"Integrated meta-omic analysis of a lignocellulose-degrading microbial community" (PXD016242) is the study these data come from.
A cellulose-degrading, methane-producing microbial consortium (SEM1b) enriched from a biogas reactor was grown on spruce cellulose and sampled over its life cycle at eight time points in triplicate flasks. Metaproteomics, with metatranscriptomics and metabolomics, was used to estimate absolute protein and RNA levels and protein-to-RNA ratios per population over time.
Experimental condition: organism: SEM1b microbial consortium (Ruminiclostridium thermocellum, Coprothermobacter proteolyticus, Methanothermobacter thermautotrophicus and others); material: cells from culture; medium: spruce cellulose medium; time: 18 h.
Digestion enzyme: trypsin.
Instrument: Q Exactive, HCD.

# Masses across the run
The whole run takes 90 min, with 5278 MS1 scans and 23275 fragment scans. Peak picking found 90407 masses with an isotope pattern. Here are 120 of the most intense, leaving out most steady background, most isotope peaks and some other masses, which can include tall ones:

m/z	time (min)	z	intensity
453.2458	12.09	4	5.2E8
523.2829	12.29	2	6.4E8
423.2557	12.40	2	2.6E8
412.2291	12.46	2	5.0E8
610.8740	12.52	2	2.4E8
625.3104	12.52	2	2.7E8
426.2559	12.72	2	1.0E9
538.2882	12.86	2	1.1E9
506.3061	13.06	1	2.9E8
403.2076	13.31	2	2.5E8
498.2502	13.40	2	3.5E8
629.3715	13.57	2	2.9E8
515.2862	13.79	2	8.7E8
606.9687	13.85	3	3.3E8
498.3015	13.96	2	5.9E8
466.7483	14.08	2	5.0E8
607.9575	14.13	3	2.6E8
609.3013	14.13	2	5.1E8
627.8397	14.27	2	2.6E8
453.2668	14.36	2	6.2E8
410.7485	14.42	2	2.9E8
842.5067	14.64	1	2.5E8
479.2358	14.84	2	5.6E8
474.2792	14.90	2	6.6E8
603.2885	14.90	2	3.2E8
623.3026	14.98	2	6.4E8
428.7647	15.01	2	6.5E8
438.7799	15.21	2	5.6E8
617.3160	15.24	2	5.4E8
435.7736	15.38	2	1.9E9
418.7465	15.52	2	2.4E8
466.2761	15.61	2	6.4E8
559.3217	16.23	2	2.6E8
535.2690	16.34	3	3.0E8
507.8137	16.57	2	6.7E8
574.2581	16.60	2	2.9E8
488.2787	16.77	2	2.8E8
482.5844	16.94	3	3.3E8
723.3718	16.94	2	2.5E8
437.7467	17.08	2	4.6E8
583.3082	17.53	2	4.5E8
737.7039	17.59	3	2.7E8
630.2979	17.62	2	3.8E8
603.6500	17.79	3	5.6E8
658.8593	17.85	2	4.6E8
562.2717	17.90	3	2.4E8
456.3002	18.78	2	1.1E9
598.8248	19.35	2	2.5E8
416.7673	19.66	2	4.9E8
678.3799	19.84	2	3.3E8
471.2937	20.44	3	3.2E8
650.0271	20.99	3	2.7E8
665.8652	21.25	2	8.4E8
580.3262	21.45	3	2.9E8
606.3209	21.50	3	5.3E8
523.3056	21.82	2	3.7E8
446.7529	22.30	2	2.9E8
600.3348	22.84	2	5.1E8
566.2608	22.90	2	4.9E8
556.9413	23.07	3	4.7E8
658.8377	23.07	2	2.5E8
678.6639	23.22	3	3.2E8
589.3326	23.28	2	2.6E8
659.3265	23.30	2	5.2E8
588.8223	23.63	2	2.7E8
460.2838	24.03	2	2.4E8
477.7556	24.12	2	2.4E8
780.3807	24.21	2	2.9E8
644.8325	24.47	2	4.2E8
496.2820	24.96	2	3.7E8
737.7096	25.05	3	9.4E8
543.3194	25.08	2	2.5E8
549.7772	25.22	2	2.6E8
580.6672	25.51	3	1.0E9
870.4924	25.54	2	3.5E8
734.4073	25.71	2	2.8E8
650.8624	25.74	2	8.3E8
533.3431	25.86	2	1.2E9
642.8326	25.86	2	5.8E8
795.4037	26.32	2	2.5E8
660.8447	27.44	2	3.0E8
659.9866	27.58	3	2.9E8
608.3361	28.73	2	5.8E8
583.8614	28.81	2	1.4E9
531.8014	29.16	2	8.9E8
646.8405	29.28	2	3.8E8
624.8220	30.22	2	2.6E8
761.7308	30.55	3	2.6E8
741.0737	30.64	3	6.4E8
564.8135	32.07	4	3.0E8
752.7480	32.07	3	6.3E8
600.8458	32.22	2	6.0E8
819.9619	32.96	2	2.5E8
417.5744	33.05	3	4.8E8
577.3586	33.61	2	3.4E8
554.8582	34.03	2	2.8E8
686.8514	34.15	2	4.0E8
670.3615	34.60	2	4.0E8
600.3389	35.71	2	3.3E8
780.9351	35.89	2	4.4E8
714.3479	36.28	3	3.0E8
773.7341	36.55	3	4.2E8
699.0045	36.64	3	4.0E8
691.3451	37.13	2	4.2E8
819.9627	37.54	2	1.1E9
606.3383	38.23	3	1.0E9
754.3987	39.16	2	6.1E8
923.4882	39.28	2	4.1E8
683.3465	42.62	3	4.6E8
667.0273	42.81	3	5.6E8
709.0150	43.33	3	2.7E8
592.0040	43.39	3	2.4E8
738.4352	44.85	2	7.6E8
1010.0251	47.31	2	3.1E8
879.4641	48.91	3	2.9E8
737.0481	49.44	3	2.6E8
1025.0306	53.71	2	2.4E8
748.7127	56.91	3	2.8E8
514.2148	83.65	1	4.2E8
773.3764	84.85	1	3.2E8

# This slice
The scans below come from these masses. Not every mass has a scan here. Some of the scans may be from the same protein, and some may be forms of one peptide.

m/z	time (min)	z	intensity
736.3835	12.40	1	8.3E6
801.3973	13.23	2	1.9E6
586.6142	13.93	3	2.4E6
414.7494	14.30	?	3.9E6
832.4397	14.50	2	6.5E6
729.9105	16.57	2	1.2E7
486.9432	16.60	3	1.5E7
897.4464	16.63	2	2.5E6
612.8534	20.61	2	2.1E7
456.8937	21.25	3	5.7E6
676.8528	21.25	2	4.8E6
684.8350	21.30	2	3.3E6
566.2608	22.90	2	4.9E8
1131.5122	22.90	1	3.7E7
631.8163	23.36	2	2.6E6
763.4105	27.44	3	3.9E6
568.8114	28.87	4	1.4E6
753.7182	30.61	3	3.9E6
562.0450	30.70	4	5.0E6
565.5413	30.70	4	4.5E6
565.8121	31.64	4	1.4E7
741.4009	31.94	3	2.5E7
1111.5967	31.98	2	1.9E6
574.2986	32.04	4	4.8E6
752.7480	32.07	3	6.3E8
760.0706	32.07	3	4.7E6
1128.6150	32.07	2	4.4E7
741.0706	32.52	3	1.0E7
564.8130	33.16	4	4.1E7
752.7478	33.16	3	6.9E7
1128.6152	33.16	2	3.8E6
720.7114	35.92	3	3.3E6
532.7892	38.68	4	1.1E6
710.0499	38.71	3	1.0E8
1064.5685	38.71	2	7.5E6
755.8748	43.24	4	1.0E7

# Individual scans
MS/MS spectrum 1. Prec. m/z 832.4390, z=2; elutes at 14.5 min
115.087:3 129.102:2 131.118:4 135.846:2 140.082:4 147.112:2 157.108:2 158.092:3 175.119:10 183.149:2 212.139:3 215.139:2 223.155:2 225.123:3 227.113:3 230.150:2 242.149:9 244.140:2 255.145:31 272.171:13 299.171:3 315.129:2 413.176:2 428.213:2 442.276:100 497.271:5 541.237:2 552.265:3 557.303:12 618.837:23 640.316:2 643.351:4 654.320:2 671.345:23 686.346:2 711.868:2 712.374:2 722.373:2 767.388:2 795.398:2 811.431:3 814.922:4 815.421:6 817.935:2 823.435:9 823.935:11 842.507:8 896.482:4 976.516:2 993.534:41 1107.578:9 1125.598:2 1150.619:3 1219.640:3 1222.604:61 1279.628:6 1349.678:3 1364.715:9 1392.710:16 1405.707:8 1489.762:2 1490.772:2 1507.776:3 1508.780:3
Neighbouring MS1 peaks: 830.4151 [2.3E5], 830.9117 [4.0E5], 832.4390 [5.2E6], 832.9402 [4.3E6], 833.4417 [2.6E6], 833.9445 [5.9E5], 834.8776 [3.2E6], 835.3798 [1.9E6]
Identified fragments:
mz,ion
175.12,y1
272.17,y2
442.28,y4
557.30,y5
686.35,y6
896.48,y8
993.53,y9
497.27,y9²⁺
618.84,y11²⁺
711.87,y13²⁺
242.15,b2
299.17,b3
428.21,b4
671.35,b6
1107.58,b10
1222.60,b11
1279.63,b12
640.32,b12²⁺
1392.71,b13
1489.76,b14
157.11,y1-H2O
158.09,y1-NH3
255.15,y2-NH3
976.52,y9-NH3
1219.64,y11-NH3
1405.71,y13-NH3
767.39,y14-NH3²⁺
225.12,b2-NH3
654.32,b6-NH3
643.35,a6
1364.72,a13
823.44,parent-H2O²⁺
823.94,parent-NH3²⁺
244.14,int(SR)
315.13,int(QGE)
552.27,int(PPIED)
712.37,y13²⁺ 13C
1490.77,b14 13C
Leading candidate: IQGESRPPIEDGLPR
How sure: 99%

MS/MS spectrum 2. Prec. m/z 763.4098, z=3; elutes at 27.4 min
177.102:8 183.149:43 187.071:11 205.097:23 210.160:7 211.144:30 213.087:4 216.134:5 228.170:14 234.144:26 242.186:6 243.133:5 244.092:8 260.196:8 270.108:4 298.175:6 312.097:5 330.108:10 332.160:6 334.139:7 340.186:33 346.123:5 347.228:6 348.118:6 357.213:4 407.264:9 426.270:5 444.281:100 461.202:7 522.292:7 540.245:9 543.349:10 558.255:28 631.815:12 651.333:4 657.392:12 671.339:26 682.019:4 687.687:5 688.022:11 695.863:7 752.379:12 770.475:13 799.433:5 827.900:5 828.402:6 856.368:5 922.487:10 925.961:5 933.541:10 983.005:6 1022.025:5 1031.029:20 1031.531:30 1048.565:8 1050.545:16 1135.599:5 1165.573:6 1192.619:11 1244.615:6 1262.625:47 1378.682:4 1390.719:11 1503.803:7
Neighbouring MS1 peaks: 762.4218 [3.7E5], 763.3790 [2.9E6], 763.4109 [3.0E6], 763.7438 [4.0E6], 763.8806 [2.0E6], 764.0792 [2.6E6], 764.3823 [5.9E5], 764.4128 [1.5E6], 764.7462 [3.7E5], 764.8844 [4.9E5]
Identified fragments:
mz,ion
260.20,y2
407.26,y3
522.29,y4
651.33,y5
752.38,y6
922.49,y8
1050.55,y10
1165.57,y11
1262.63,y12
631.82,y12²⁺
1390.72,y13
695.86,y13²⁺
1503.80,y14
925.96,y16²⁺
1031.03,y18²⁺
687.69,y18³⁺
228.17,b2
242.19,y2-H2O
1244.62,y12-H2O
1022.03,y18-H2O²⁺
210.16,b2-H2O
211.14,b2-NH3
244.09,int(DGA)
270.11,int(PDG)
340.19,int(PLE)
346.12,int(TED)
461.20,int(LEW[Dioxidation])
558.26,int(PLEW[Dioxidation])
671.34,int(PLEW[Dioxidation]I)
799.43,int(PLEW[Dioxidation]IK)
688.02,y18³⁺ 13C
1031.53,y18²⁺ 13C
Leading candidate: KVPLEW[Dioxidation]IKPDGAGLTEDFIK
How sure: 85%

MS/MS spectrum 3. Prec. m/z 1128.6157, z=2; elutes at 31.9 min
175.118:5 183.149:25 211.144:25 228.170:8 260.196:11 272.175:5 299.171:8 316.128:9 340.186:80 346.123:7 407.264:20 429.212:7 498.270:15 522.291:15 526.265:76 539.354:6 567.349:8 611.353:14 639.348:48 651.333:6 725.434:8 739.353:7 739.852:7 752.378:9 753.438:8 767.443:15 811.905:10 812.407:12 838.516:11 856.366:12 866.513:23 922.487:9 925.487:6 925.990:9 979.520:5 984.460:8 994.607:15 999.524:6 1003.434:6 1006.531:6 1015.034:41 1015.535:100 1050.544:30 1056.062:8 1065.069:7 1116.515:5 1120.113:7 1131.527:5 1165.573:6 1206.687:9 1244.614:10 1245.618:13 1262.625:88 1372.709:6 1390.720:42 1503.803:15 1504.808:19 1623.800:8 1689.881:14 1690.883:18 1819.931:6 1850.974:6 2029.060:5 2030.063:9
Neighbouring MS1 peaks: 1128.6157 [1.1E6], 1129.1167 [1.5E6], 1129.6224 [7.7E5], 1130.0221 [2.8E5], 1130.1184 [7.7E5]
Relative to scan 2, the neutral mass is about 31.99 Da lighter. Recurring here: that scan's y5, y6, y8, y10, y11, y12, y13 and y14. Shifted by that mass, divided by the ion's charge: that scan's y18²⁺ to 1015.03.
Identified fragments:
mz,ion
260.20,y2
407.26,y3
522.29,y4
651.33,y5
752.38,y6
922.49,y8
1050.54,y10
1165.57,y11
1262.63,y12
1390.72,y13
1503.80,y14
1689.88,y15
2029.06,y18
1015.03,y18²⁺
228.17,b2
567.35,b5
866.51,b7
994.61,b8
1206.69,b10
925.49,b17²⁺
1244.61,y12-H2O
1372.71,y13-H2O
1056.06,y19-NH3²⁺
211.14,b2-NH3
539.35,a5
838.52,a7
299.17,int(GAGL)
316.13,int(EW)
340.19,int(PLE)
346.12,int(TED)
429.21,int(LEW)
526.27,int(PLEW)
639.35,int(PLEWI)
767.44,int(PLEWIK)
925.99,b17²⁺ 13C
1245.62,y12-H2O 13C
1504.81,y14 13C
1690.88,y15 13C
2030.06,y18 13C
Leading candidate: KVPLEWIKPDGAGLTEDFIK
How sure: 99%

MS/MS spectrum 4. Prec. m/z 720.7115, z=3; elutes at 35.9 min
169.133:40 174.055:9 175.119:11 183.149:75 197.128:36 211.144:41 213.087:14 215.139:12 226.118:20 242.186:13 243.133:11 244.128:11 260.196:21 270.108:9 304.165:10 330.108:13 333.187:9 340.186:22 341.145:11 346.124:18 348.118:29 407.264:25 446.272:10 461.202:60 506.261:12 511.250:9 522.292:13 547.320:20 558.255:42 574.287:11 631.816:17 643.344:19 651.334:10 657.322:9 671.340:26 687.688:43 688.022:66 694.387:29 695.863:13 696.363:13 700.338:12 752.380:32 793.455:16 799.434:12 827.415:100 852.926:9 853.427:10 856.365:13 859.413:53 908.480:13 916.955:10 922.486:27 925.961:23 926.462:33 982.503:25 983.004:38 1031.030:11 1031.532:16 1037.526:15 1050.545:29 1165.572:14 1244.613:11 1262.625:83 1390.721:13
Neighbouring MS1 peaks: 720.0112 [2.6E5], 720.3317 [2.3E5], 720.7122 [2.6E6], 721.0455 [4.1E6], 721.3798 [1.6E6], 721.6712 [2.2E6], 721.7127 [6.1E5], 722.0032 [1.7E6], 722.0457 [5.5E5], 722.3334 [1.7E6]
Against scan 2, this peptide measures about 128.09 Da lighter. The peaks in common include that scan's y11, y12, y12²⁺, y13, y13²⁺, y16²⁺, y18²⁺ and y18³⁺.
Identified fragments:
mz,ion
260.20,y2
407.26,y3
522.29,y4
651.33,y5
752.38,y6
922.49,y8
1050.55,y10
1165.57,y11
1262.63,y12
631.82,y12²⁺
1390.72,y13
695.86,y13²⁺
925.96,y16²⁺
982.50,y17²⁺
1031.03,y18²⁺
687.69,y18³⁺
197.13,b2
657.32,b5
242.19,y2-H2O
574.29,y11-H2O²⁺
1244.61,y12-H2O
852.93,y15-NH3²⁺
916.96,y16-H2O²⁺
696.36,b13-NH3²⁺
169.13,a2
270.11,int(PDG)
340.19,int(PLE)
341.15,int(PDGA)
346.12,int(TED)
461.20,int(LEW[Dioxidation])
511.25,int(PDGAGL)
558.26,int(PLEW[Dioxidation])
671.34,int(PLEW[Dioxidation]I)
799.43,int(PLEW[Dioxidation]IK)
688.02,y18³⁺ 13C
853.43,y15-NH3²⁺ 13C
926.46,y16²⁺ 13C
983.00,y17²⁺ 13C
1031.53,y18²⁺ 13C
Leading candidate: VPLEW[Dioxidation]IKPDGAGLTEDFIK
How sure: 85%

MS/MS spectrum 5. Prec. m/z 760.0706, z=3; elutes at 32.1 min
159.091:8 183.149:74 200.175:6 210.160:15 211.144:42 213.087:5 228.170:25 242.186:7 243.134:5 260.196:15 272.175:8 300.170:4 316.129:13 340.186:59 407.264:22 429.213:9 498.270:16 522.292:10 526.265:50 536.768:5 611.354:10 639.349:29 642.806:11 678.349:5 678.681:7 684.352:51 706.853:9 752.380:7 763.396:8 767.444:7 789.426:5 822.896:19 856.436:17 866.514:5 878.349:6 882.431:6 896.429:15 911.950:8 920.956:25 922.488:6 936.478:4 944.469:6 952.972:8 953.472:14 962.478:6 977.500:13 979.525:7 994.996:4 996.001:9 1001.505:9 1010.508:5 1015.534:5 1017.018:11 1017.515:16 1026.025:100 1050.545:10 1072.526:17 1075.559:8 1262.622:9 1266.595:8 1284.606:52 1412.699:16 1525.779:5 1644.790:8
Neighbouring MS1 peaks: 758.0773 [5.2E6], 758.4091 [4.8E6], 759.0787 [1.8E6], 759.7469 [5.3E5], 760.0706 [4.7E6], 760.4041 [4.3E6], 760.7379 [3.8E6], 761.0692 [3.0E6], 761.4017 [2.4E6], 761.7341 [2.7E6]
Relative to scan 3, this peptide measures about 21.97 Da heavier. Recurring here: scan 3's b2, b7, y2, y3, y4, y6, y8 and y10. Shifted by that mass, divided by the ion's charge: scan 3's b17²⁺ to 936.48, y12 to 1284.61, y13 to 1412.70, y14 to 1525.78, y18²⁺ to 1026.03.
Identified fragments:
mz,ion
260.20,y2
407.26,y3
522.29,y4
752.38,y6
922.49,y8
1050.55,y10
1284.61,y12
642.81,y12²⁺
1412.70,y13
706.85,y13²⁺
1525.78,y14
763.40,y14²⁺
856.44,y15²⁺
920.96,y16²⁺
977.50,y17²⁺
1026.03,y18²⁺
684.35,y18³⁺
1075.56,y19²⁺
228.17,b2
866.51,b7
936.48,b17²⁺
242.19,y2-H2O
1266.60,y12-H2O
911.95,y16-H2O²⁺
1017.02,y18-H2O²⁺
1017.52,y18-NH3²⁺
210.16,b2-H2O
211.14,b2-NH3
1001.51,b18-NH3²⁺
200.18,a2
243.13,int(LE)
272.18,int(WI-CO)
300.17,int(WI)
316.13,int(EW)
340.19,int(PLE)
429.21,int(LEW)
526.27,int(PLEW)
639.35,int(PLEWI)
767.44,int(PLEWIK)
159.09,imm W
Leading candidate: KVPLEWIKPDGAGLTEDFIK, carrying a sodium ion in place of a proton (+21.982 Da) at an undetermined site
How sure: 90%

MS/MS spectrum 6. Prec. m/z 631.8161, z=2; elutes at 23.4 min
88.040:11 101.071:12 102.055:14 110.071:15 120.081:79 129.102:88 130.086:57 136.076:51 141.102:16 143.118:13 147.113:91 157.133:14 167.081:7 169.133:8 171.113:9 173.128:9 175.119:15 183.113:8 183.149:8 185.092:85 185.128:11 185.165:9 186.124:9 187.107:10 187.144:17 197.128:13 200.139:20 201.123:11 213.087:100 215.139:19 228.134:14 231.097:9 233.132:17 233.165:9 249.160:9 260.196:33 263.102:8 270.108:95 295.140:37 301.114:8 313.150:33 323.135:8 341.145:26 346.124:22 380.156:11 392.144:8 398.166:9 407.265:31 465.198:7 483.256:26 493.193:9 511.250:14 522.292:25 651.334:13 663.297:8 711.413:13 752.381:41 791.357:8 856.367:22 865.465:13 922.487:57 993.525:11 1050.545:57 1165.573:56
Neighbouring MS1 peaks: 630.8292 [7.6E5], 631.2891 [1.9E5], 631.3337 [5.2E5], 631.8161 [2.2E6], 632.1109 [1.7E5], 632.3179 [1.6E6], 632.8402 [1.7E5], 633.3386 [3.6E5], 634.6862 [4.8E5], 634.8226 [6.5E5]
Against scan 3, the neutral mass is about 993.60 Da lighter. Shared peaks include that scan's y2, y3, y4, y5, y6, y8, y10 and y11. Shifted by that mass: that scan's b10 to 213.09 (b2 here).
Identified fragments:
mz,ion
147.11,y1
260.20,y2
407.27,y3
522.29,y4
651.33,y5
752.38,y6
865.47,y7
922.49,y8
993.53,y9
1050.55,y10
1165.57,y11
213.09,b2
270.11,b3
341.15,b4
398.17,b5
511.25,b6
856.37,b9
129.10,y1-H2O
130.09,y1-NH3
323.14,b4-H2O
380.16,b5-H2O
185.09,a2
313.15,a4
483.26,a6
143.12,int(GL-CO)
171.11,int(GL)
187.14,int(LT-CO)
197.13,int(LT-H2O)
215.14,int(LT)
231.10,int(TE)
263.10,int(DF)
301.11,int(DGAG)
346.12,int(TED)
392.14,int(EDF)
493.19,int(TEDF)
88.04,imm D
102.06,imm E
120.08,imm F
Leading candidate: PDGAGLTEDFIK
How sure: 99%

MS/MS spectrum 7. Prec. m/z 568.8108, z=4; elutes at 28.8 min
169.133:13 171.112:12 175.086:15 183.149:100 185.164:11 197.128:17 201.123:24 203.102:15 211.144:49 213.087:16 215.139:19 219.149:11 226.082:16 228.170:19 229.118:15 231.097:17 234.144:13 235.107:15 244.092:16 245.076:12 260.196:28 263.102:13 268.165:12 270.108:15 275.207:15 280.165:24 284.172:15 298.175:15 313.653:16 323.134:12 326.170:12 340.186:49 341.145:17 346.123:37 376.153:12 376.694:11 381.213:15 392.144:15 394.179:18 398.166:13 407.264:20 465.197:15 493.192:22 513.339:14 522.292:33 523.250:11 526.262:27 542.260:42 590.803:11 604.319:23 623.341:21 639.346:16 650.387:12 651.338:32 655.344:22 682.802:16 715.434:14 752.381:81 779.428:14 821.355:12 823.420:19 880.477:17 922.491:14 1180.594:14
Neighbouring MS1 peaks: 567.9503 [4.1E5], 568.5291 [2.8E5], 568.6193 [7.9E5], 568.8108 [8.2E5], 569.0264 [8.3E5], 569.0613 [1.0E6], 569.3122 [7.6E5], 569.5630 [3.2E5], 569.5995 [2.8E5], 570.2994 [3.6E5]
Identified fragments:
mz,ion
260.20,y2
407.26,y3
522.29,y4
651.34,y5
326.17,y5²⁺
752.38,y6
376.69,y6²⁺
922.49,y8
228.17,b2
211.14,b2-NH3
244.09,int(DGA)
270.11,int(PDG)
340.19,int(PLE)
341.15,int(PDGA)
346.12,int(TED)
392.14,int(EDF)
398.17,int(PDGAG)
493.19,int(TEDF)
542.26,int(PLEW[Oxidation])
655.34,int(PLEW[Oxidation]I)
Leading candidate: KVPLEW[Oxidation]IKPDGAGLTEDFIK
How sure: 25%
Not ruled out: KVP[Oxidation]LEWIKPDGAGLTEDFIK - 10%
The doubt is over which residue is modified.

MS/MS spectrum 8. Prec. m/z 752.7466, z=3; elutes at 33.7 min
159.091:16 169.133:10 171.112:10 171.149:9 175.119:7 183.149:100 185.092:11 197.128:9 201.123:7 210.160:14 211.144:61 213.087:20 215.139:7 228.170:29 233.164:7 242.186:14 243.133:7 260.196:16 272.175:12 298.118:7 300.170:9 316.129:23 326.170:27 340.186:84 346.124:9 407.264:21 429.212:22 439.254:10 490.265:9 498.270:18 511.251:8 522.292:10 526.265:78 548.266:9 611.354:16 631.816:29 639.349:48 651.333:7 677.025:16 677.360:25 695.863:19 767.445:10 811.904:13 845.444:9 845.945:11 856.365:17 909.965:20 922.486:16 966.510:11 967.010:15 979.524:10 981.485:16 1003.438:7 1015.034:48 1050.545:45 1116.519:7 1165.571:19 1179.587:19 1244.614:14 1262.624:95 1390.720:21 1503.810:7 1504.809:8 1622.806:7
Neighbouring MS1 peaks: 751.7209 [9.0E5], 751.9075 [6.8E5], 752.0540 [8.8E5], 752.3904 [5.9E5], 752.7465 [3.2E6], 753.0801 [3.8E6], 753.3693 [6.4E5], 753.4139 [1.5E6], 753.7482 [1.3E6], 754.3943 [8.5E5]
The same neutral mass as scan 3, in a different charge state, but 2 min later. Shared peaks include that scan's y5, y8, y10, y11, y12, y13, y14 and y18²⁺.
Identified fragments:
mz,ion
260.20,y2
407.26,y3
522.29,y4
651.33,y5
326.17,y5²⁺
922.49,y8
1050.55,y10
1165.57,y11
1262.62,y12
631.82,y12²⁺
1390.72,y13
695.86,y13²⁺
1503.81,y14
845.44,y15²⁺
909.97,y16²⁺
966.51,y17²⁺
1015.03,y18²⁺
677.03,y18³⁺
228.17,b2
242.19,y2-H2O
1244.61,y12-H2O
210.16,b2-H2O
211.14,b2-NH3
169.13,int(VP-CO)
171.11,int(GL)
185.09,int(PD-CO)
197.13,int(VP)
213.09,int(PD)
215.14,int(LT)
243.13,int(LE)
272.18,int(WI-CO)
298.12,int(EW-H2O)
300.17,int(WI)
316.13,int(EW)
340.19,int(PLE)
346.12,int(TED)
429.21,int(LEW)
439.25,int(VPLE)
511.25,int(PDGAGL)
526.27,int(PLEW)
639.35,int(PLEWI)
767.45,int(PLEWIK)
159.09,imm W
677.36,y18³⁺ 13C
845.95,y15²⁺ 13C
967.01,y17²⁺ 13C
1504.81,y14 13C
Leading candidate: KVPLEWIKPDGAGLTEDFIK
How sure: 99%

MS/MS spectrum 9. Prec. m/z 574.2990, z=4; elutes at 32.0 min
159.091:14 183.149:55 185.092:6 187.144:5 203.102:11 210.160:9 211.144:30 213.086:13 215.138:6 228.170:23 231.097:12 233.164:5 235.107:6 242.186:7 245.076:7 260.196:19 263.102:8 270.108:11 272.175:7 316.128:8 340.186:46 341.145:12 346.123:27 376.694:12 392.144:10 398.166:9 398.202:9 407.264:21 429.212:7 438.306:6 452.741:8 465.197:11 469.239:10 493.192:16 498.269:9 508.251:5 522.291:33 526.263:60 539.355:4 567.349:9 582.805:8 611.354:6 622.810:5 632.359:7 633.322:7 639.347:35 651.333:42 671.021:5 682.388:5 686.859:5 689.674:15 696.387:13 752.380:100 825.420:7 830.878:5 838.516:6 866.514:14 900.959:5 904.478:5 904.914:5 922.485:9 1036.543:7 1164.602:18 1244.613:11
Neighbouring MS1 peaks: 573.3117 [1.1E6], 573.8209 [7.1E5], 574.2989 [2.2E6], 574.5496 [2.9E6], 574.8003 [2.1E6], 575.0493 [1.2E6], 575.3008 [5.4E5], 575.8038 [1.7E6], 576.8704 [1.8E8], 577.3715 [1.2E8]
Identified fragments: none made
Leading candidate: unassigned

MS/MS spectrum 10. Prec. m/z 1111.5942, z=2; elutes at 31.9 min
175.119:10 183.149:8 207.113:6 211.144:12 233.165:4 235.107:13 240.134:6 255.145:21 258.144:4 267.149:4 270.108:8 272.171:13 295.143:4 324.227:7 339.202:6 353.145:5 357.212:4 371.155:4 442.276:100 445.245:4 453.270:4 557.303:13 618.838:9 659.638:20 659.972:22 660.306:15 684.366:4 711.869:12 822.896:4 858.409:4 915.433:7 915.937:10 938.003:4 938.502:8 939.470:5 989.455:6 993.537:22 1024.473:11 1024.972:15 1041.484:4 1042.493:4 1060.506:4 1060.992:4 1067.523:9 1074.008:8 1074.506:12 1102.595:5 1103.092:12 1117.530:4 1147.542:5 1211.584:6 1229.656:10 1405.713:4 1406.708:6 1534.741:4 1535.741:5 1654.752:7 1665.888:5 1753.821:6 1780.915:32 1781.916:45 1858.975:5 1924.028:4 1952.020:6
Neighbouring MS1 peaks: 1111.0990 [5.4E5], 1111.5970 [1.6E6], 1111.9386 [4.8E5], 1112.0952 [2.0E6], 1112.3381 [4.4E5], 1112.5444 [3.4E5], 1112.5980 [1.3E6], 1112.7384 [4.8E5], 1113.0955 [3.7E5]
Relative to scan 1, this peptide measures about 558.31 Da heavier. Shared peaks include scan 1's y1, y2, y4, y5, y9, y11²⁺ and y13²⁺. Shifted by that mass: that scan's b6 to 1229.66 (b11 here), b10 to 1665.89 (b15 here), b11 to 1780.92 (b16 here).
Identified fragments:
mz,ion
175.12,y1
272.17,y2
442.28,y4
557.30,y5
993.54,y9
618.84,y11²⁺
711.87,y13²⁺
938.00,y17²⁺
235.11,b2
445.25,b4
1229.66,b11
1665.89,b15
1780.92,b16
255.15,y2-NH3
1405.71,y13-NH3
1534.74,y14-NH3
207.11,a2
1102.60,parent-H2O²⁺
183.15,int(LP-CO)
211.14,int(LP)
324.23,int(LPL)
453.27,int(PLIQ[Deamidated])
938.50,y17²⁺ 13C
1103.09,parent-H2O²⁺ 13C
1406.71,y13-NH3 13C
1535.74,y14-NH3 13C
1781.92,b16 13C
Leading candidate: YALPLIQ[Deamidated]GESRPPIEDGLPR
How sure: 99%

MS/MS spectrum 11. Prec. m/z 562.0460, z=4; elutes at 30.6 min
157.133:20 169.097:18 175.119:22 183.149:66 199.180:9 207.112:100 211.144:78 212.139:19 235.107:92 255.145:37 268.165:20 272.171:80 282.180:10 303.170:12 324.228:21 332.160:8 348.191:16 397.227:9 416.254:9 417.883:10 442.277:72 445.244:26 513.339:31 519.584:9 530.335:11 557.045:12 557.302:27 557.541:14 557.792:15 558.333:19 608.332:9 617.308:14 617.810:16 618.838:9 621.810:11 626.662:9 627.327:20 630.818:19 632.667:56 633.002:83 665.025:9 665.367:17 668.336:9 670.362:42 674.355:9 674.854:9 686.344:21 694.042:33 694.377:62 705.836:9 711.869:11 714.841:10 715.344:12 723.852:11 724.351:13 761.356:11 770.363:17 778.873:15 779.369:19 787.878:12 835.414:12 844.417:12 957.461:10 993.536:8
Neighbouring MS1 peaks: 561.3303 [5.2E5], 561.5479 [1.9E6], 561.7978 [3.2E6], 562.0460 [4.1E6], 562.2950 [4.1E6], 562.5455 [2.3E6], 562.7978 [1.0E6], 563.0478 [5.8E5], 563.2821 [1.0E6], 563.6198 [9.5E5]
Compared with scan 10, the neutral mass is about 22.98 Da heavier. The peaks in common include scan 10's b2, b4, y1, y2, y4, y5, y9 and y11²⁺.
Identified fragments:
mz,ion
175.12,y1
272.17,y2
442.28,y4
557.30,y5
686.34,y6
993.54,y9
618.84,y11²⁺
723.85,y13²⁺
787.88,y14²⁺
844.42,y15²⁺
235.11,b2
348.19,b3
445.24,b4
558.33,b5
255.15,y2-NH3
668.34,y6-H2O
714.84,y13-H2O²⁺
778.87,y14-H2O²⁺
779.37,y14-NH3²⁺
835.41,y15-H2O²⁺
617.81,b11-H2O²⁺
207.11,a2
530.34,a5
557.54,parent-H2O⁴⁺
557.79,parent-NH3⁴⁺
183.15,int(LP-CO)
211.14,int(LP)
268.17,int(GLP)
282.18,int(ALP)
324.23,int(LPL)
715.34,y13-H2O²⁺ 13C
724.35,y13²⁺ 13C
Leading candidate: YALPLIQGESRPPIEDGLPR, carrying an aluminium ion in place of three protons (+23.958 Da) at an undetermined site
How sure: 90%

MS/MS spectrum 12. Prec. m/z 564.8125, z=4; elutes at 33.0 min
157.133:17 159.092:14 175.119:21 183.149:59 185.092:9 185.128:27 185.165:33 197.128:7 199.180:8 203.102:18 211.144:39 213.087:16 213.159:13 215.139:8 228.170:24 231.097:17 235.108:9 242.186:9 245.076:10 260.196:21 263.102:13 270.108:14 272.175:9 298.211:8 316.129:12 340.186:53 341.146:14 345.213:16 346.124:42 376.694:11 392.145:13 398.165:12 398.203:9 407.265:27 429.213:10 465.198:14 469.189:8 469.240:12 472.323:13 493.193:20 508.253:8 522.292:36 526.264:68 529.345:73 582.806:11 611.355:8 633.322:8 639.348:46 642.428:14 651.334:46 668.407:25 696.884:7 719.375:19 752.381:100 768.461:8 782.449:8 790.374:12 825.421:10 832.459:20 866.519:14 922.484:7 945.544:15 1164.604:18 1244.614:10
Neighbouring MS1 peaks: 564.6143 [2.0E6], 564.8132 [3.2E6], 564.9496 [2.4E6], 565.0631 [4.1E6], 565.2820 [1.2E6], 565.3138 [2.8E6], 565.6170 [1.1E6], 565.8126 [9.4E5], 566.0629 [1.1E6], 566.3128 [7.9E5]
Same neutral mass as scan 8, in a different charge state. The peaks in common include scan 8's b2, y2, y3, y4, y5 and y8.
Identified fragments:
mz,ion
260.20,y2
407.27,y3
522.29,y4
651.33,y5
752.38,y6
376.69,y6²⁺
922.48,y8
228.17,b2
866.52,b7
242.19,y2-H2O
633.32,y5-H2O
1244.61,y12-H2O
211.14,b2-NH3
270.11,int(PDG)
340.19,int(PLE)
341.15,int(PDGA)
346.12,int(TED)
392.15,int(EDF)
398.17,int(PDGAG)
398.20,int(KPDG)
429.21,int(LEW)
493.19,int(TEDF)
526.26,int(PLEW)
639.35,int(PLEWI)
159.09,imm W
Leading candidate: KVPLEWIKPDGAGLTEDFIK
How sure: 90%

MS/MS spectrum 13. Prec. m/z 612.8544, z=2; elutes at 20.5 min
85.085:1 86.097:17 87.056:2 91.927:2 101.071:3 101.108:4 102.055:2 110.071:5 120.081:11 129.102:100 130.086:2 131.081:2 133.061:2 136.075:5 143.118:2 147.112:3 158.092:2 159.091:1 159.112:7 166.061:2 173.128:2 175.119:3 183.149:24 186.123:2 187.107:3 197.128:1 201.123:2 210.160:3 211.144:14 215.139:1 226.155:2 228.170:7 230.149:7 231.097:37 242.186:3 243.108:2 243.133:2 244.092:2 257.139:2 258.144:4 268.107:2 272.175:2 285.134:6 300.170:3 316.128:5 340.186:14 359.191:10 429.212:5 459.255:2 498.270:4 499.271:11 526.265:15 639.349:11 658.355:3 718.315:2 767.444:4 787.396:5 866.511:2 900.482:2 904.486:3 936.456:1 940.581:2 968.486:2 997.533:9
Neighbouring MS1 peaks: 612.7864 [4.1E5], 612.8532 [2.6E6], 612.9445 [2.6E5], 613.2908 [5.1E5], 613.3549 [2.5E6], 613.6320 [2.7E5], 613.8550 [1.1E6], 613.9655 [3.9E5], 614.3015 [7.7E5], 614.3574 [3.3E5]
Against scan 3, this peptide measures about 1031.52 Da lighter. The peaks in common include scan 3's b2 and b7. Shifted by that mass, divided by the ion's charge: that scan's y12 to 231.10 (y2 here), y13 to 359.19 (y3 here), y15 to 658.36 (y5 here), y18 to 997.53 (y8 here), y18²⁺ to 499.27 (y8²⁺ here).
Identified fragments:
mz,ion
231.10,y2
359.19,y3
658.36,y5
787.40,y6
900.48,y7
997.53,y8
499.27,y8²⁺
228.17,b2
866.51,b7
210.16,b2-H2O
211.14,b2-NH3
101.11,a1
340.19,int(PLE)
429.21,int(LEW)
526.27,int(PLEW)
639.35,int(PLEWI)
767.44,int(PLEWIK)
86.10,imm L/I
102.06,imm E
159.09,imm W
Leading candidate: KVPLEWIKPD
How sure: 99%

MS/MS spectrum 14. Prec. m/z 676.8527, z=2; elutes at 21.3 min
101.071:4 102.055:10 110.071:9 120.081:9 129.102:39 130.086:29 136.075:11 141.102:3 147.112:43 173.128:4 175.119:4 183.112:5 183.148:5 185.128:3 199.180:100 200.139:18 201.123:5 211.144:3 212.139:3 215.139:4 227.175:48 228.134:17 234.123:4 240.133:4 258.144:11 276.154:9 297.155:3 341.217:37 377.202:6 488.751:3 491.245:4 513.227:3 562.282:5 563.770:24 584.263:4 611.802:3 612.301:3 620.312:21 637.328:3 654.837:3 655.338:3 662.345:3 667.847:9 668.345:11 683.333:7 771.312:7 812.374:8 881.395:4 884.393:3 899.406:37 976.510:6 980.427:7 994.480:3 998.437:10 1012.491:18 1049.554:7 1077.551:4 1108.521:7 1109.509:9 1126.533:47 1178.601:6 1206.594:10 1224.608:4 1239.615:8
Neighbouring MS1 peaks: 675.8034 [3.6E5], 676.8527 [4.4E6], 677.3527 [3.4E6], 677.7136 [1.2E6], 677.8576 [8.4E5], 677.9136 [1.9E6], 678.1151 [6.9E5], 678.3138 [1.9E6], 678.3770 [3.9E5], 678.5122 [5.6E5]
Identified fragments:
mz,ion
147.11,y1
276.15,y2
377.20,y3
491.25,y4
562.28,y5
812.37,y7
899.41,y8
1012.49,y9
1126.53,y10
563.77,y10²⁺
1239.62,y11
620.31,y11²⁺
227.18,b2
341.22,b3
976.51,b9
1077.55,b10
1206.59,b11
129.10,y1-H2O
130.09,y1-NH3
258.14,y2-H2O
881.40,y8-H2O
994.48,y9-H2O
1108.52,y10-H2O
1109.51,y10-NH3
611.80,y11-NH3²⁺
199.18,a2
1049.55,a10
1178.60,a11
667.85,parent-H2O²⁺
668.35,parent-NH3²⁺
173.13,int(LS-CO)
183.11,int(LS-H2O)
200.14,int(LN-CO)
201.12,int(LS)
228.13,int(LN)
102.06,imm E
612.30,y11-NH3²⁺ 13C
Leading candidate: LLNLSEVANTEK and a sodium ion in place of a proton (+21.982 Da), position not fixed by the fragments
How sure: 90%

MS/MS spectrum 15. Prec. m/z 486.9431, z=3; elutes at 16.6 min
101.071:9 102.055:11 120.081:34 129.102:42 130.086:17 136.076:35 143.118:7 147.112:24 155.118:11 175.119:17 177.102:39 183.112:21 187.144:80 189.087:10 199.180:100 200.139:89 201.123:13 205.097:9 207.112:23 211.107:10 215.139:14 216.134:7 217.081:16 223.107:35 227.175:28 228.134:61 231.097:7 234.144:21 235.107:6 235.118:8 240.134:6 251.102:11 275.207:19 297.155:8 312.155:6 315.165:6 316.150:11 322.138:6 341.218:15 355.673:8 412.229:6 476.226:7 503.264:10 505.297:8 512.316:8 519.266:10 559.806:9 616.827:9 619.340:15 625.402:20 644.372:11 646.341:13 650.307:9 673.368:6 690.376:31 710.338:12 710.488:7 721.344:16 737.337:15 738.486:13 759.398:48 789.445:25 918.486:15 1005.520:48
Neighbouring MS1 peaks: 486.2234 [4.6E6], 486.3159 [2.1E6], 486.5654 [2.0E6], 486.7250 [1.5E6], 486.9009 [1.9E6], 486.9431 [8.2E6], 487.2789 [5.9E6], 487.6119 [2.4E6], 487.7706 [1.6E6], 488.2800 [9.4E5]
Against scan 14, this peptide measures about 106.12 Da heavier. Shared peaks include scan 14's b2, b3 and y1. Shifted by that mass, divided by the ion's charge: scan 14's y7 to 918.49 (y8 here), y8 to 1005.52 (y9 here), y10²⁺ to 616.83 (y11²⁺ here), y11²⁺ to 673.37 (y12²⁺ here).
Identified fragments:
mz,ion
147.11,y1
275.21,y2
505.30,y4
619.34,y5
690.38,y6
789.45,y7
918.49,y8
1005.52,y9
503.26,y9²⁺
559.81,y10²⁺
616.83,y11²⁺
673.37,y12²⁺
227.18,b2
341.22,b3
129.10,y1-H2O
130.09,y1-NH3
199.18,a2
297.16,int(NLS-H2O)
315.17,int(NLS)
316.15,int(SEV)
102.06,imm E
Leading candidate: LLNLSEVANTEKK
How sure: 99%
Probable second peptide in the scan: SYAMTGWR [z=2] - y1 175.12, b2 251.10, b3 322.14, y4 519.27, y5 650.31, y6 721.34

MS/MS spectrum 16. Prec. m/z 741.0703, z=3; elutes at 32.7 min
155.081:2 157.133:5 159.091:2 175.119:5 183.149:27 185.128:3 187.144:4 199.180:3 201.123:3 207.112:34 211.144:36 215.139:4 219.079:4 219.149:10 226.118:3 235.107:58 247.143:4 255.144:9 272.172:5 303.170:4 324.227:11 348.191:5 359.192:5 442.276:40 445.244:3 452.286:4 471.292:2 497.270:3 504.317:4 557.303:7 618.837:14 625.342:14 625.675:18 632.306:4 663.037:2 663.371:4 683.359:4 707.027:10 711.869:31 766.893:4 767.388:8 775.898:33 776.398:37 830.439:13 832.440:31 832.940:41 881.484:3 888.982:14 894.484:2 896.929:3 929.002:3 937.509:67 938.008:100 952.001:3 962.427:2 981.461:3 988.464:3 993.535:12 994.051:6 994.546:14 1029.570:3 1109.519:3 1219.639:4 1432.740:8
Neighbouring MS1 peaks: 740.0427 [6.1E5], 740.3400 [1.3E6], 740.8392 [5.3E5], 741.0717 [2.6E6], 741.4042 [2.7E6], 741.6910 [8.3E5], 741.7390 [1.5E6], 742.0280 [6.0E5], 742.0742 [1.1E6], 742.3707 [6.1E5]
Against scan 10, this peptide measures about 0.98 Da lighter. Recurring here: that scan's b4, y1, y2, y4, y5, y9, y11²⁺ and y13²⁺. Shifted by that mass, divided by the ion's charge: scan 10's y17²⁺ to 937.51.
Identified fragments:
mz,ion
175.12,y1
272.17,y2
442.28,y4
557.30,y5
993.54,y9
497.27,y9²⁺
618.84,y11²⁺
683.36,y12²⁺
711.87,y13²⁺
775.90,y14²⁺
832.44,y15²⁺
888.98,y16²⁺
937.51,y17²⁺
625.34,y17³⁺
994.05,y18²⁺
663.04,y18³⁺
1029.57,y19²⁺
235.11,b2
348.19,b3
445.24,b4
255.14,y2-NH3
1219.64,y11-NH3
766.89,y14-H2O²⁺
767.39,y14-NH3²⁺
929.00,y17-NH3²⁺
207.11,a2
157.13,int(AL-CO)
183.15,int(LP-CO)
185.13,int(AL)
211.14,int(LP)
324.23,int(LPL)
452.29,int(PLIQ)
625.68,y17³⁺ 13C
663.37,y18³⁺ 13C
776.40,y14²⁺ 13C
832.94,y15²⁺ 13C
938.01,y17²⁺ 13C
994.55,y9 13C
Leading candidate: YALPLIQGESRPPIEDGLPR
How sure: 99%

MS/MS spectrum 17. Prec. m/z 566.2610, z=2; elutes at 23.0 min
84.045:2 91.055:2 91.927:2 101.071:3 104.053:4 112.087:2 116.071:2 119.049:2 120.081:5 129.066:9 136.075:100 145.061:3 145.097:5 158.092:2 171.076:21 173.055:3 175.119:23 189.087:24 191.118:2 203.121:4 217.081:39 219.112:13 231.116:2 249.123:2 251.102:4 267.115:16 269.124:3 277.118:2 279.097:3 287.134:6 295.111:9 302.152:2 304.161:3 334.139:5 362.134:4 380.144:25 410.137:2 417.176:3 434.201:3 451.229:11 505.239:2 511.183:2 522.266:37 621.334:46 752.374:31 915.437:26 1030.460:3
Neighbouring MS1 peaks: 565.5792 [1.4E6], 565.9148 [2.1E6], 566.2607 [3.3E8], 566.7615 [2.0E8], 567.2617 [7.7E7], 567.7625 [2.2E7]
Identified fragments:
mz,ion
175.12,y1
304.16,y2
451.23,y3
522.27,y4
621.33,y5
752.37,y6
915.44,y7
1030.46,y8
217.08,b2
380.14,b3
511.18,b4
158.09,y1-NH3
287.13,y2-NH3
434.20,y3-NH3
505.24,y4-NH3
362.13,b3-H2O
189.09,a2
191.12,int(AF-CO)
203.12,int(MV-CO)
219.11,int(AF)
231.12,int(MV)
249.12,int(FE-CO)
251.10,int(DY-CO)
267.12,int(YM-CO)
277.12,int(FE)
279.10,int(DY)
295.11,int(YM)
302.15,int(MVA)
410.14,int(DYM)
84.05,imm E-H2O
104.05,imm M
112.09,imm R-NH3
120.08,imm F
136.08,imm Y
Leading candidate: TDYMVAFER
How sure: 99%

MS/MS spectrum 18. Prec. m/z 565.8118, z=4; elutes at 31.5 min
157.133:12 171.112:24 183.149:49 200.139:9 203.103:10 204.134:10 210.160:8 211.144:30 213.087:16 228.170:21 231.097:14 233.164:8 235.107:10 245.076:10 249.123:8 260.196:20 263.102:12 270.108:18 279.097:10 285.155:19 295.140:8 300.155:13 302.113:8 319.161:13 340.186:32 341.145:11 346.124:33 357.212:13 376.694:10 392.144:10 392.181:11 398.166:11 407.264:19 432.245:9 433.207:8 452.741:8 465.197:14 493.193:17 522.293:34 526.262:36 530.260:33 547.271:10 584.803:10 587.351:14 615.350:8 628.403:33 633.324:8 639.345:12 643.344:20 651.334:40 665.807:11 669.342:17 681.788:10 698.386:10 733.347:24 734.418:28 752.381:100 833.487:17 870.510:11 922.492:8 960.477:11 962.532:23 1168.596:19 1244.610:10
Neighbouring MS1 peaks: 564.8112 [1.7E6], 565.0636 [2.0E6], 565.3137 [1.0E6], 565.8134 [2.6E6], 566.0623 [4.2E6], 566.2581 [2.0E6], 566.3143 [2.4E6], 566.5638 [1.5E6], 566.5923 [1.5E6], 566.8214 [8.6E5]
Identified fragments:
mz,ion
260.20,y2
407.26,y3
204.13,y3²⁺
522.29,y4
651.33,y5
752.38,y6
376.69,y6²⁺
922.49,y8
228.17,b2
870.51,b7
698.39,b13²⁺
633.32,y5-H2O
452.74,y8-H2O²⁺
1244.61,y12-H2O
210.16,b2-H2O
211.14,b2-NH3
270.11,int(PDG)
340.19,int(PLE)
341.15,int(PDGA)
346.12,int(TED)
392.14,int(EDF)
398.17,int(PDGAG)
433.21,int(LEW[Trp->Kynurenin])
493.19,int(TEDF)
530.26,int(PLEW[Trp->Kynurenin])
643.34,int(PLEW[Trp->Kynurenin]I)
Leading candidate: KVPLEW[Trp->Kynurenin]IKPDGAGLTEDFIK
How sure: 35%

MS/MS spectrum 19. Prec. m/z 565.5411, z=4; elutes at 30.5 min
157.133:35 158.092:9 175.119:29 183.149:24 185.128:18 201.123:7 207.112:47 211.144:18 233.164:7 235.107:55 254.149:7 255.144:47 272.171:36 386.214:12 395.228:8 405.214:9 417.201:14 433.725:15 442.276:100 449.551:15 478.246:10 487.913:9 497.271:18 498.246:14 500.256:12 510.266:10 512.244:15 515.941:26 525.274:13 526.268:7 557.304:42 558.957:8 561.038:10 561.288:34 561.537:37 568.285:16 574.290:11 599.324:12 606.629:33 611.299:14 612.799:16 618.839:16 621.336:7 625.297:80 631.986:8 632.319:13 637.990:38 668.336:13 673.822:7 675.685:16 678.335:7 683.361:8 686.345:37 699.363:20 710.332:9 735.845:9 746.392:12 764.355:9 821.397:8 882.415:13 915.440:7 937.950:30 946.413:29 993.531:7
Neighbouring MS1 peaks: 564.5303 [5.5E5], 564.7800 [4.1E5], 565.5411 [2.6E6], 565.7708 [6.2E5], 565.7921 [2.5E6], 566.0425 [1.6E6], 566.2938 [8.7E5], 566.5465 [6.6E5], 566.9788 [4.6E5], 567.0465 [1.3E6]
Against scan 16, this peptide measures about 37.95 Da heavier. Shared peaks include that scan's b2, y1, y2, y4, y5, y9, y9²⁺ and y11²⁺. Shifted by that mass, divided by the ion's charge: scan 16's y17³⁺ to 637.99, y18³⁺ to 675.69.
Identified fragments:
mz,ion
175.12,y1
272.17,y2
442.28,y4
557.30,y5
686.35,y6
993.53,y9
497.27,y9²⁺
618.84,y11²⁺
637.99,y17³⁺
675.69,y18³⁺
699.36,y19³⁺
235.11,b2
937.95,b17²⁺
158.09,y1-NH3
255.14,y2-NH3
668.34,y6-H2O
625.30,b11-NH3²⁺
673.82,b12-NH3²⁺
207.11,a2
561.04,parent-H2O⁴⁺
561.29,parent-NH3⁴⁺
157.13,int(AL-CO)
183.15,int(LP-CO)
185.13,int(AL)
211.14,int(LP)
561.54,parent-NH3⁴⁺ 13C
Leading candidate: YALPLIQGESRPPIEDGLPR with a calcium ion in place of two protons (+37.947 Da) (unlocalised)
How sure: 90%

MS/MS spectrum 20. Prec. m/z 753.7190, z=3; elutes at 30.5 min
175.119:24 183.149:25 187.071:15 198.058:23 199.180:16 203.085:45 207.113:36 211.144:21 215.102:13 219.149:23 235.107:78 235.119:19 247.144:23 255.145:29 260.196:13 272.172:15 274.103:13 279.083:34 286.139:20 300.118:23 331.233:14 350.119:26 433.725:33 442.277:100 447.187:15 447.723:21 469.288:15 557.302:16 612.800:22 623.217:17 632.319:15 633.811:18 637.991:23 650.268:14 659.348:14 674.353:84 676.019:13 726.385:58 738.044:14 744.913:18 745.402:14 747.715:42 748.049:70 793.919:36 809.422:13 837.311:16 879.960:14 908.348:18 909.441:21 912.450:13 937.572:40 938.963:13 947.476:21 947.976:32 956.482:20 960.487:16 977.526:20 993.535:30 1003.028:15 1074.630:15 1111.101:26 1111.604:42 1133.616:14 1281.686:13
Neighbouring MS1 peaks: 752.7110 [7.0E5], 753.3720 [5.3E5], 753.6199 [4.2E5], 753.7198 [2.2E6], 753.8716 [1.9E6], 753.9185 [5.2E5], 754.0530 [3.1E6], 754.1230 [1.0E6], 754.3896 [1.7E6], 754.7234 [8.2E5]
Identified fragments:
mz,ion
175.12,y1
272.17,y2
442.28,y4
557.30,y5
993.54,y9
956.48,y17²⁺
637.99,y17³⁺
235.11,b2
633.81,b11²⁺
909.44,b16²⁺
255.15,y2-NH3
947.48,y17-H2O²⁺
947.98,y17-NH3²⁺
207.11,a2
747.72,parent-H2O³⁺
748.05,parent-NH3³⁺
286.14,int(DGL)
Leading candidate: YALPLIQGESRPPIEDGLPR + a calcium ion in place of two protons (+37.947 Da) (site open)
How sure: 40%

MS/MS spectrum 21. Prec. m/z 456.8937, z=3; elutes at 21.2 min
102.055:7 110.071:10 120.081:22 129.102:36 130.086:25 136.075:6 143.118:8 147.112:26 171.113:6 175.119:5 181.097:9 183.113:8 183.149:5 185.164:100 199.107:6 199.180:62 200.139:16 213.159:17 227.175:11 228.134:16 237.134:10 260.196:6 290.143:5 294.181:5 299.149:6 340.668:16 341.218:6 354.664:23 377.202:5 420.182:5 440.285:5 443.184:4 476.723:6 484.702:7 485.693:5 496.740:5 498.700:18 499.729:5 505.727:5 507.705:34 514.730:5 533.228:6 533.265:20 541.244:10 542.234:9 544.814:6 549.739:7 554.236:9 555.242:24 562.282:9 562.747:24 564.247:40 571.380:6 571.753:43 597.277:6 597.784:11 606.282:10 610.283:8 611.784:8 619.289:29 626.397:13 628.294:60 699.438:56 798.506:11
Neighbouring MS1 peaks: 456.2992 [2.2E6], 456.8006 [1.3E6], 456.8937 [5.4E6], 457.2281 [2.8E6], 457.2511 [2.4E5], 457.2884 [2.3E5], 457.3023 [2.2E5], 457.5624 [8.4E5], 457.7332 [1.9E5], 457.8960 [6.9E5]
Against scan 14, this peptide measures about 15.97 Da heavier. Recurring here: scan 14's b2, b3, y1, y3 and y5. Moved by the same mass, divided by the ion's charge: scan 14's y10²⁺ to 571.75, y11²⁺ to 628.29.
Identified fragments:
mz,ion
147.11,y1
377.20,y3
562.28,y5
514.73,y9²⁺
571.75,y10²⁺
628.29,y11²⁺
227.18,b2
341.22,b3
129.10,y1-H2O
130.09,y1-NH3
505.73,y9-H2O²⁺
562.75,y10-H2O²⁺
619.29,y11-H2O²⁺
199.18,a2
102.06,imm E
Leading candidate: LLNLSEVANTEK + a calcium ion in place of two protons (+37.947 Da) (site open)
How sure: 90%

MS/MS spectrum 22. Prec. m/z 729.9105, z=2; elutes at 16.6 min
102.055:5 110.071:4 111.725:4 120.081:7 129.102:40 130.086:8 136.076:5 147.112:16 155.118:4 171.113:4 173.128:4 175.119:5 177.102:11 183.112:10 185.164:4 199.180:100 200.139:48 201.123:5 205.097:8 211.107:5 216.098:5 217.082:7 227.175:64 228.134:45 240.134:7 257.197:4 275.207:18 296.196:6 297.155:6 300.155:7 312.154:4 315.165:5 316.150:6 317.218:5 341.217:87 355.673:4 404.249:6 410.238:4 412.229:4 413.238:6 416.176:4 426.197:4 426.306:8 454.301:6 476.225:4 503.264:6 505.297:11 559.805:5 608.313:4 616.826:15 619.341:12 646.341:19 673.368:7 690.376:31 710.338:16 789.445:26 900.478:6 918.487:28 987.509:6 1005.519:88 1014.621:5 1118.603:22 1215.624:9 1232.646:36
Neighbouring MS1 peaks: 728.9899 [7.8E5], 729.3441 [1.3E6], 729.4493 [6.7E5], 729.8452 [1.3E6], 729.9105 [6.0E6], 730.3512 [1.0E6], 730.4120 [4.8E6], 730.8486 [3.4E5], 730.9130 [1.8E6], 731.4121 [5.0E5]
Same neutral mass as scan 15, at another charge and at about the same time. Shared peaks include scan 15's y6, y7, y8, y9, y9²⁺, y10²⁺, y11²⁺ and y12²⁺.
Identified fragments:
mz,ion
147.11,y1
275.21,y2
404.25,y3
505.30,y4
619.34,y5
690.38,y6
789.45,y7
918.49,y8
1005.52,y9
503.26,y9²⁺
1118.60,y10
559.81,y10²⁺
1232.65,y11
616.83,y11²⁺
673.37,y12²⁺
227.18,b2
341.22,b3
454.30,b4
129.10,y1-H2O
130.09,y1-NH3
257.20,y2-H2O
900.48,y8-H2O
987.51,y9-H2O
1215.62,y11-NH3
608.31,y11-NH3²⁺
199.18,a2
426.31,a4
171.11,int(VA)
173.13,int(LS-CO)
183.11,int(LS-H2O)
200.14,int(LN-CO)
201.12,int(LS)
216.10,int(NT)
217.08,int(SE)
228.13,int(LN)
297.16,int(NLS-H2O)
300.16,int(EVA)
315.17,int(NLS)
316.15,int(SEV)
416.18,int(ANTE)
102.06,imm E
Leading candidate: LLNLSEVANTEKK
How sure: 99%

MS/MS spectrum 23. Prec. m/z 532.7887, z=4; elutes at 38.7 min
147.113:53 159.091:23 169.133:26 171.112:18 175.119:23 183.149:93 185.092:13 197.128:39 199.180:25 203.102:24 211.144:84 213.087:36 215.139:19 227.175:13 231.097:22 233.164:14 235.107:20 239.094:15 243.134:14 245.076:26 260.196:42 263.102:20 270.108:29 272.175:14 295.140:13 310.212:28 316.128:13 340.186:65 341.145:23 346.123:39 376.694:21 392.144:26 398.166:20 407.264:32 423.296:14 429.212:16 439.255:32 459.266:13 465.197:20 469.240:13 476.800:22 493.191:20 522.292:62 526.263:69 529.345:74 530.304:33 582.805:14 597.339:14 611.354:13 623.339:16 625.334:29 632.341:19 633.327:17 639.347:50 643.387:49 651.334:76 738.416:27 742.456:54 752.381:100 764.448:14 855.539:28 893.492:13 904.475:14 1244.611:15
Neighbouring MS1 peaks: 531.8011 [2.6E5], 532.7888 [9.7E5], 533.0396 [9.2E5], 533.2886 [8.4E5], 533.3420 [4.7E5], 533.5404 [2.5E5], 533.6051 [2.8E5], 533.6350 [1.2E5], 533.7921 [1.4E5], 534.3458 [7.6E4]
Against scan 4, the neutral mass is about 31.99 Da lighter. The peaks in common include scan 4's b2, y2, y3, y4, y5 and y6. Moved by the same mass: scan 4's b5 to 625.33.
Identified fragments:
mz,ion
147.11,y1
260.20,y2
407.26,y3
522.29,y4
651.33,y5
752.38,y6
376.69,y6²⁺
197.13,b2
310.21,b3
439.26,b4
625.33,b5
738.42,b6
632.34,b12²⁺
633.33,y5-H2O
904.48,y8-H2O
1244.61,y12-H2O
623.34,b12-H2O²⁺
169.13,a2
597.34,a5
270.11,int(PDG)
340.19,int(PLE)
341.15,int(PDGA)
346.12,int(TED)
392.14,int(EDF)
398.17,int(PDGAG)
429.21,int(LEW)
493.19,int(TEDF)
526.26,int(PLEW)
639.35,int(PLEWI)
159.09,imm W
Leading candidate: VPLEWIKPDGAGLTEDFIK
How sure: 99%

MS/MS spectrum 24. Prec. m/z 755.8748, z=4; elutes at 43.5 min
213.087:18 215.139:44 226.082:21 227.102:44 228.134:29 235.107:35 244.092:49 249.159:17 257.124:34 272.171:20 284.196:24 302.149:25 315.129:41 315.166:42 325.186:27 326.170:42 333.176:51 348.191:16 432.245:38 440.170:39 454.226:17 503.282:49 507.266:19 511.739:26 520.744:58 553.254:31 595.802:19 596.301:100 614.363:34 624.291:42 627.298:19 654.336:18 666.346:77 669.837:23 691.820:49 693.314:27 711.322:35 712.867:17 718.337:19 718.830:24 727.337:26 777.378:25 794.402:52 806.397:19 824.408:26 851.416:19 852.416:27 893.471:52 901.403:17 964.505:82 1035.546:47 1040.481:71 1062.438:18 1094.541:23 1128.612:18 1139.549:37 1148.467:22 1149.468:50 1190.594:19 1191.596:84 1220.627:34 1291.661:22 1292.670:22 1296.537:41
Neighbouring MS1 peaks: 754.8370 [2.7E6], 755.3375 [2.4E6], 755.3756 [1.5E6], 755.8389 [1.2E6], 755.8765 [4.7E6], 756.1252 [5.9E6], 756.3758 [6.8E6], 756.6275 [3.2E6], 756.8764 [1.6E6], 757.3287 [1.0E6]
Identified fragments:
mz,ion
333.18,y3
432.25,y4
503.28,y5
666.35,y6
794.40,y7
893.47,y8
964.51,y9
1035.55,y10
1220.63,y12
1291.66,y13
553.25,b5
624.29,b6
711.32,b7
824.41,b8
1040.48,b10
520.74,b10²⁺
1139.55,b11
627.30,b12²⁺
691.82,b13²⁺
727.34,b14²⁺
315.17,y3-H2O
777.38,y7-NH3
1190.59,y23-NH3²⁺
693.31,b7-H2O
806.40,b8-H2O
454.23,b9-H2O²⁺
511.74,b10-H2O²⁺
718.34,b14-H2O²⁺
718.83,b14-NH3²⁺
215.14,int(LT)
226.08,int(NE-H2O)
228.13,int(VQ)
235.11,int(AY)
244.09,int(NE)
257.12,int(AGQ)
315.13,int(NEA)
348.19,int(AYL)
1292.67,y13 13C
Leading candidate: C[Propionamide]AAHVASLTDVNEAYLAGQAAVQYAVEGK
How sure: 70%

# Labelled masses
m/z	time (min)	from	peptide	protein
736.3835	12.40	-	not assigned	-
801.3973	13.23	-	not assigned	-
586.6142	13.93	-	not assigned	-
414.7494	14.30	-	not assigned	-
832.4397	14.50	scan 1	IQGESRPPIEDGLPR	pfp
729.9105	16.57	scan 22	LLNLSEVANTEKK	pfp
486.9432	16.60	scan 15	LLNLSEVANTEKK	pfp
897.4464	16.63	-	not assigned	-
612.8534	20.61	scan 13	KVPLEWIKPD	pfp
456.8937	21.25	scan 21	LLNLSEVANTEK with a calcium ion in place of two protons (+37.947 Da); the site is not settled	pfp
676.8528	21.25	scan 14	LLNLSEVANTEK with a sodium ion in place of a proton (+21.982 Da) (unlocalised)	pfp
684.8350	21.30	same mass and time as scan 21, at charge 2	LLNLSEVANTEK and a calcium ion in place of two protons (+37.947 Da), position not fixed by the fragments	pfp
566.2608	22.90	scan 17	TDYMVAFER	pfp
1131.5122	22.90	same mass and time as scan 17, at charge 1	TDYMVAFER	pfp
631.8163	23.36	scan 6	PDGAGLTEDFIK	pfp
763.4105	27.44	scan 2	KVPLEW[Dioxidation]IKPDGAGLTEDFIK	pfp
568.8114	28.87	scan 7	KVPLEW[Oxidation]IKPDGAGLTEDFIK (only a guess)	pfp, if the peptide is right
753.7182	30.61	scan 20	YALPLIQGESRPPIEDGLPR, carrying a calcium ion in place of two protons (+37.947 Da) at an undetermined site (only a guess)	pfp, if the peptide is right
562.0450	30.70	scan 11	YALPLIQGESRPPIEDGLPR + an aluminium ion in place of three protons (+23.958 Da) (site open)	pfp
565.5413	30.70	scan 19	YALPLIQGESRPPIEDGLPR and a calcium ion in place of two protons (+37.947 Da), position not fixed by the fragments	pfp
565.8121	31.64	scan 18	KVPLEW[Trp->Kynurenin]IKPDGAGLTEDFIK (only a guess)	pfp, if the peptide is right
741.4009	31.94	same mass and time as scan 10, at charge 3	YALPLIQ[Deamidated]GESRPPIEDGLPR	pfp
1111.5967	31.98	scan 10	YALPLIQ[Deamidated]GESRPPIEDGLPR	pfp
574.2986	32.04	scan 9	not assigned	-
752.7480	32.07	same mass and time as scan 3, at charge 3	KVPLEWIKPDGAGLTEDFIK	pfp
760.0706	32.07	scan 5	KVPLEWIKPDGAGLTEDFIK plus a sodium ion in place of a proton (+21.982 Da), site not determined	pfp
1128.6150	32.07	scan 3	KVPLEWIKPDGAGLTEDFIK	pfp
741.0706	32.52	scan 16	YALPLIQGESRPPIEDGLPR	pfp
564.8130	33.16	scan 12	KVPLEWIKPDGAGLTEDFIK	pfp
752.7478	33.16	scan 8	KVPLEWIKPDGAGLTEDFIK	pfp
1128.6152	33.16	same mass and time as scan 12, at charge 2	KVPLEWIKPDGAGLTEDFIK	pfp
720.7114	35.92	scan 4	VPLEW[Dioxidation]IKPDGAGLTEDFIK	pfp
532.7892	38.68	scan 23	VPLEWIKPDGAGLTEDFIK	pfp
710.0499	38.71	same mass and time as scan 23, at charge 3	VPLEWIKPDGAGLTEDFIK	pfp
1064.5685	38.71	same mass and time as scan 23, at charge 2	VPLEWIKPDGAGLTEDFIK	pfp
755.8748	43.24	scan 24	C[Propionamide]AAHVASLTDVNEAYLAGQAAVQYAVEGK (uncertain)	pfp, if the peptide is right

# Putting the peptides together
- Scans 1, 2, 3, 4, 5, 6, 8, 10, 11, 12, 13, 14, 15, 16, 17, 19, 21, 22 and 23: 9 peptides of Pyrophosphate--fructose 6-phosphate 1-phosphotransferase (pfp, A3DCA6, Acetivibrio thermocellus). These scans cover residues 333-341 and 353-404 of its 415 residues. Scans 7, 18, 20 and 24 may belong here too.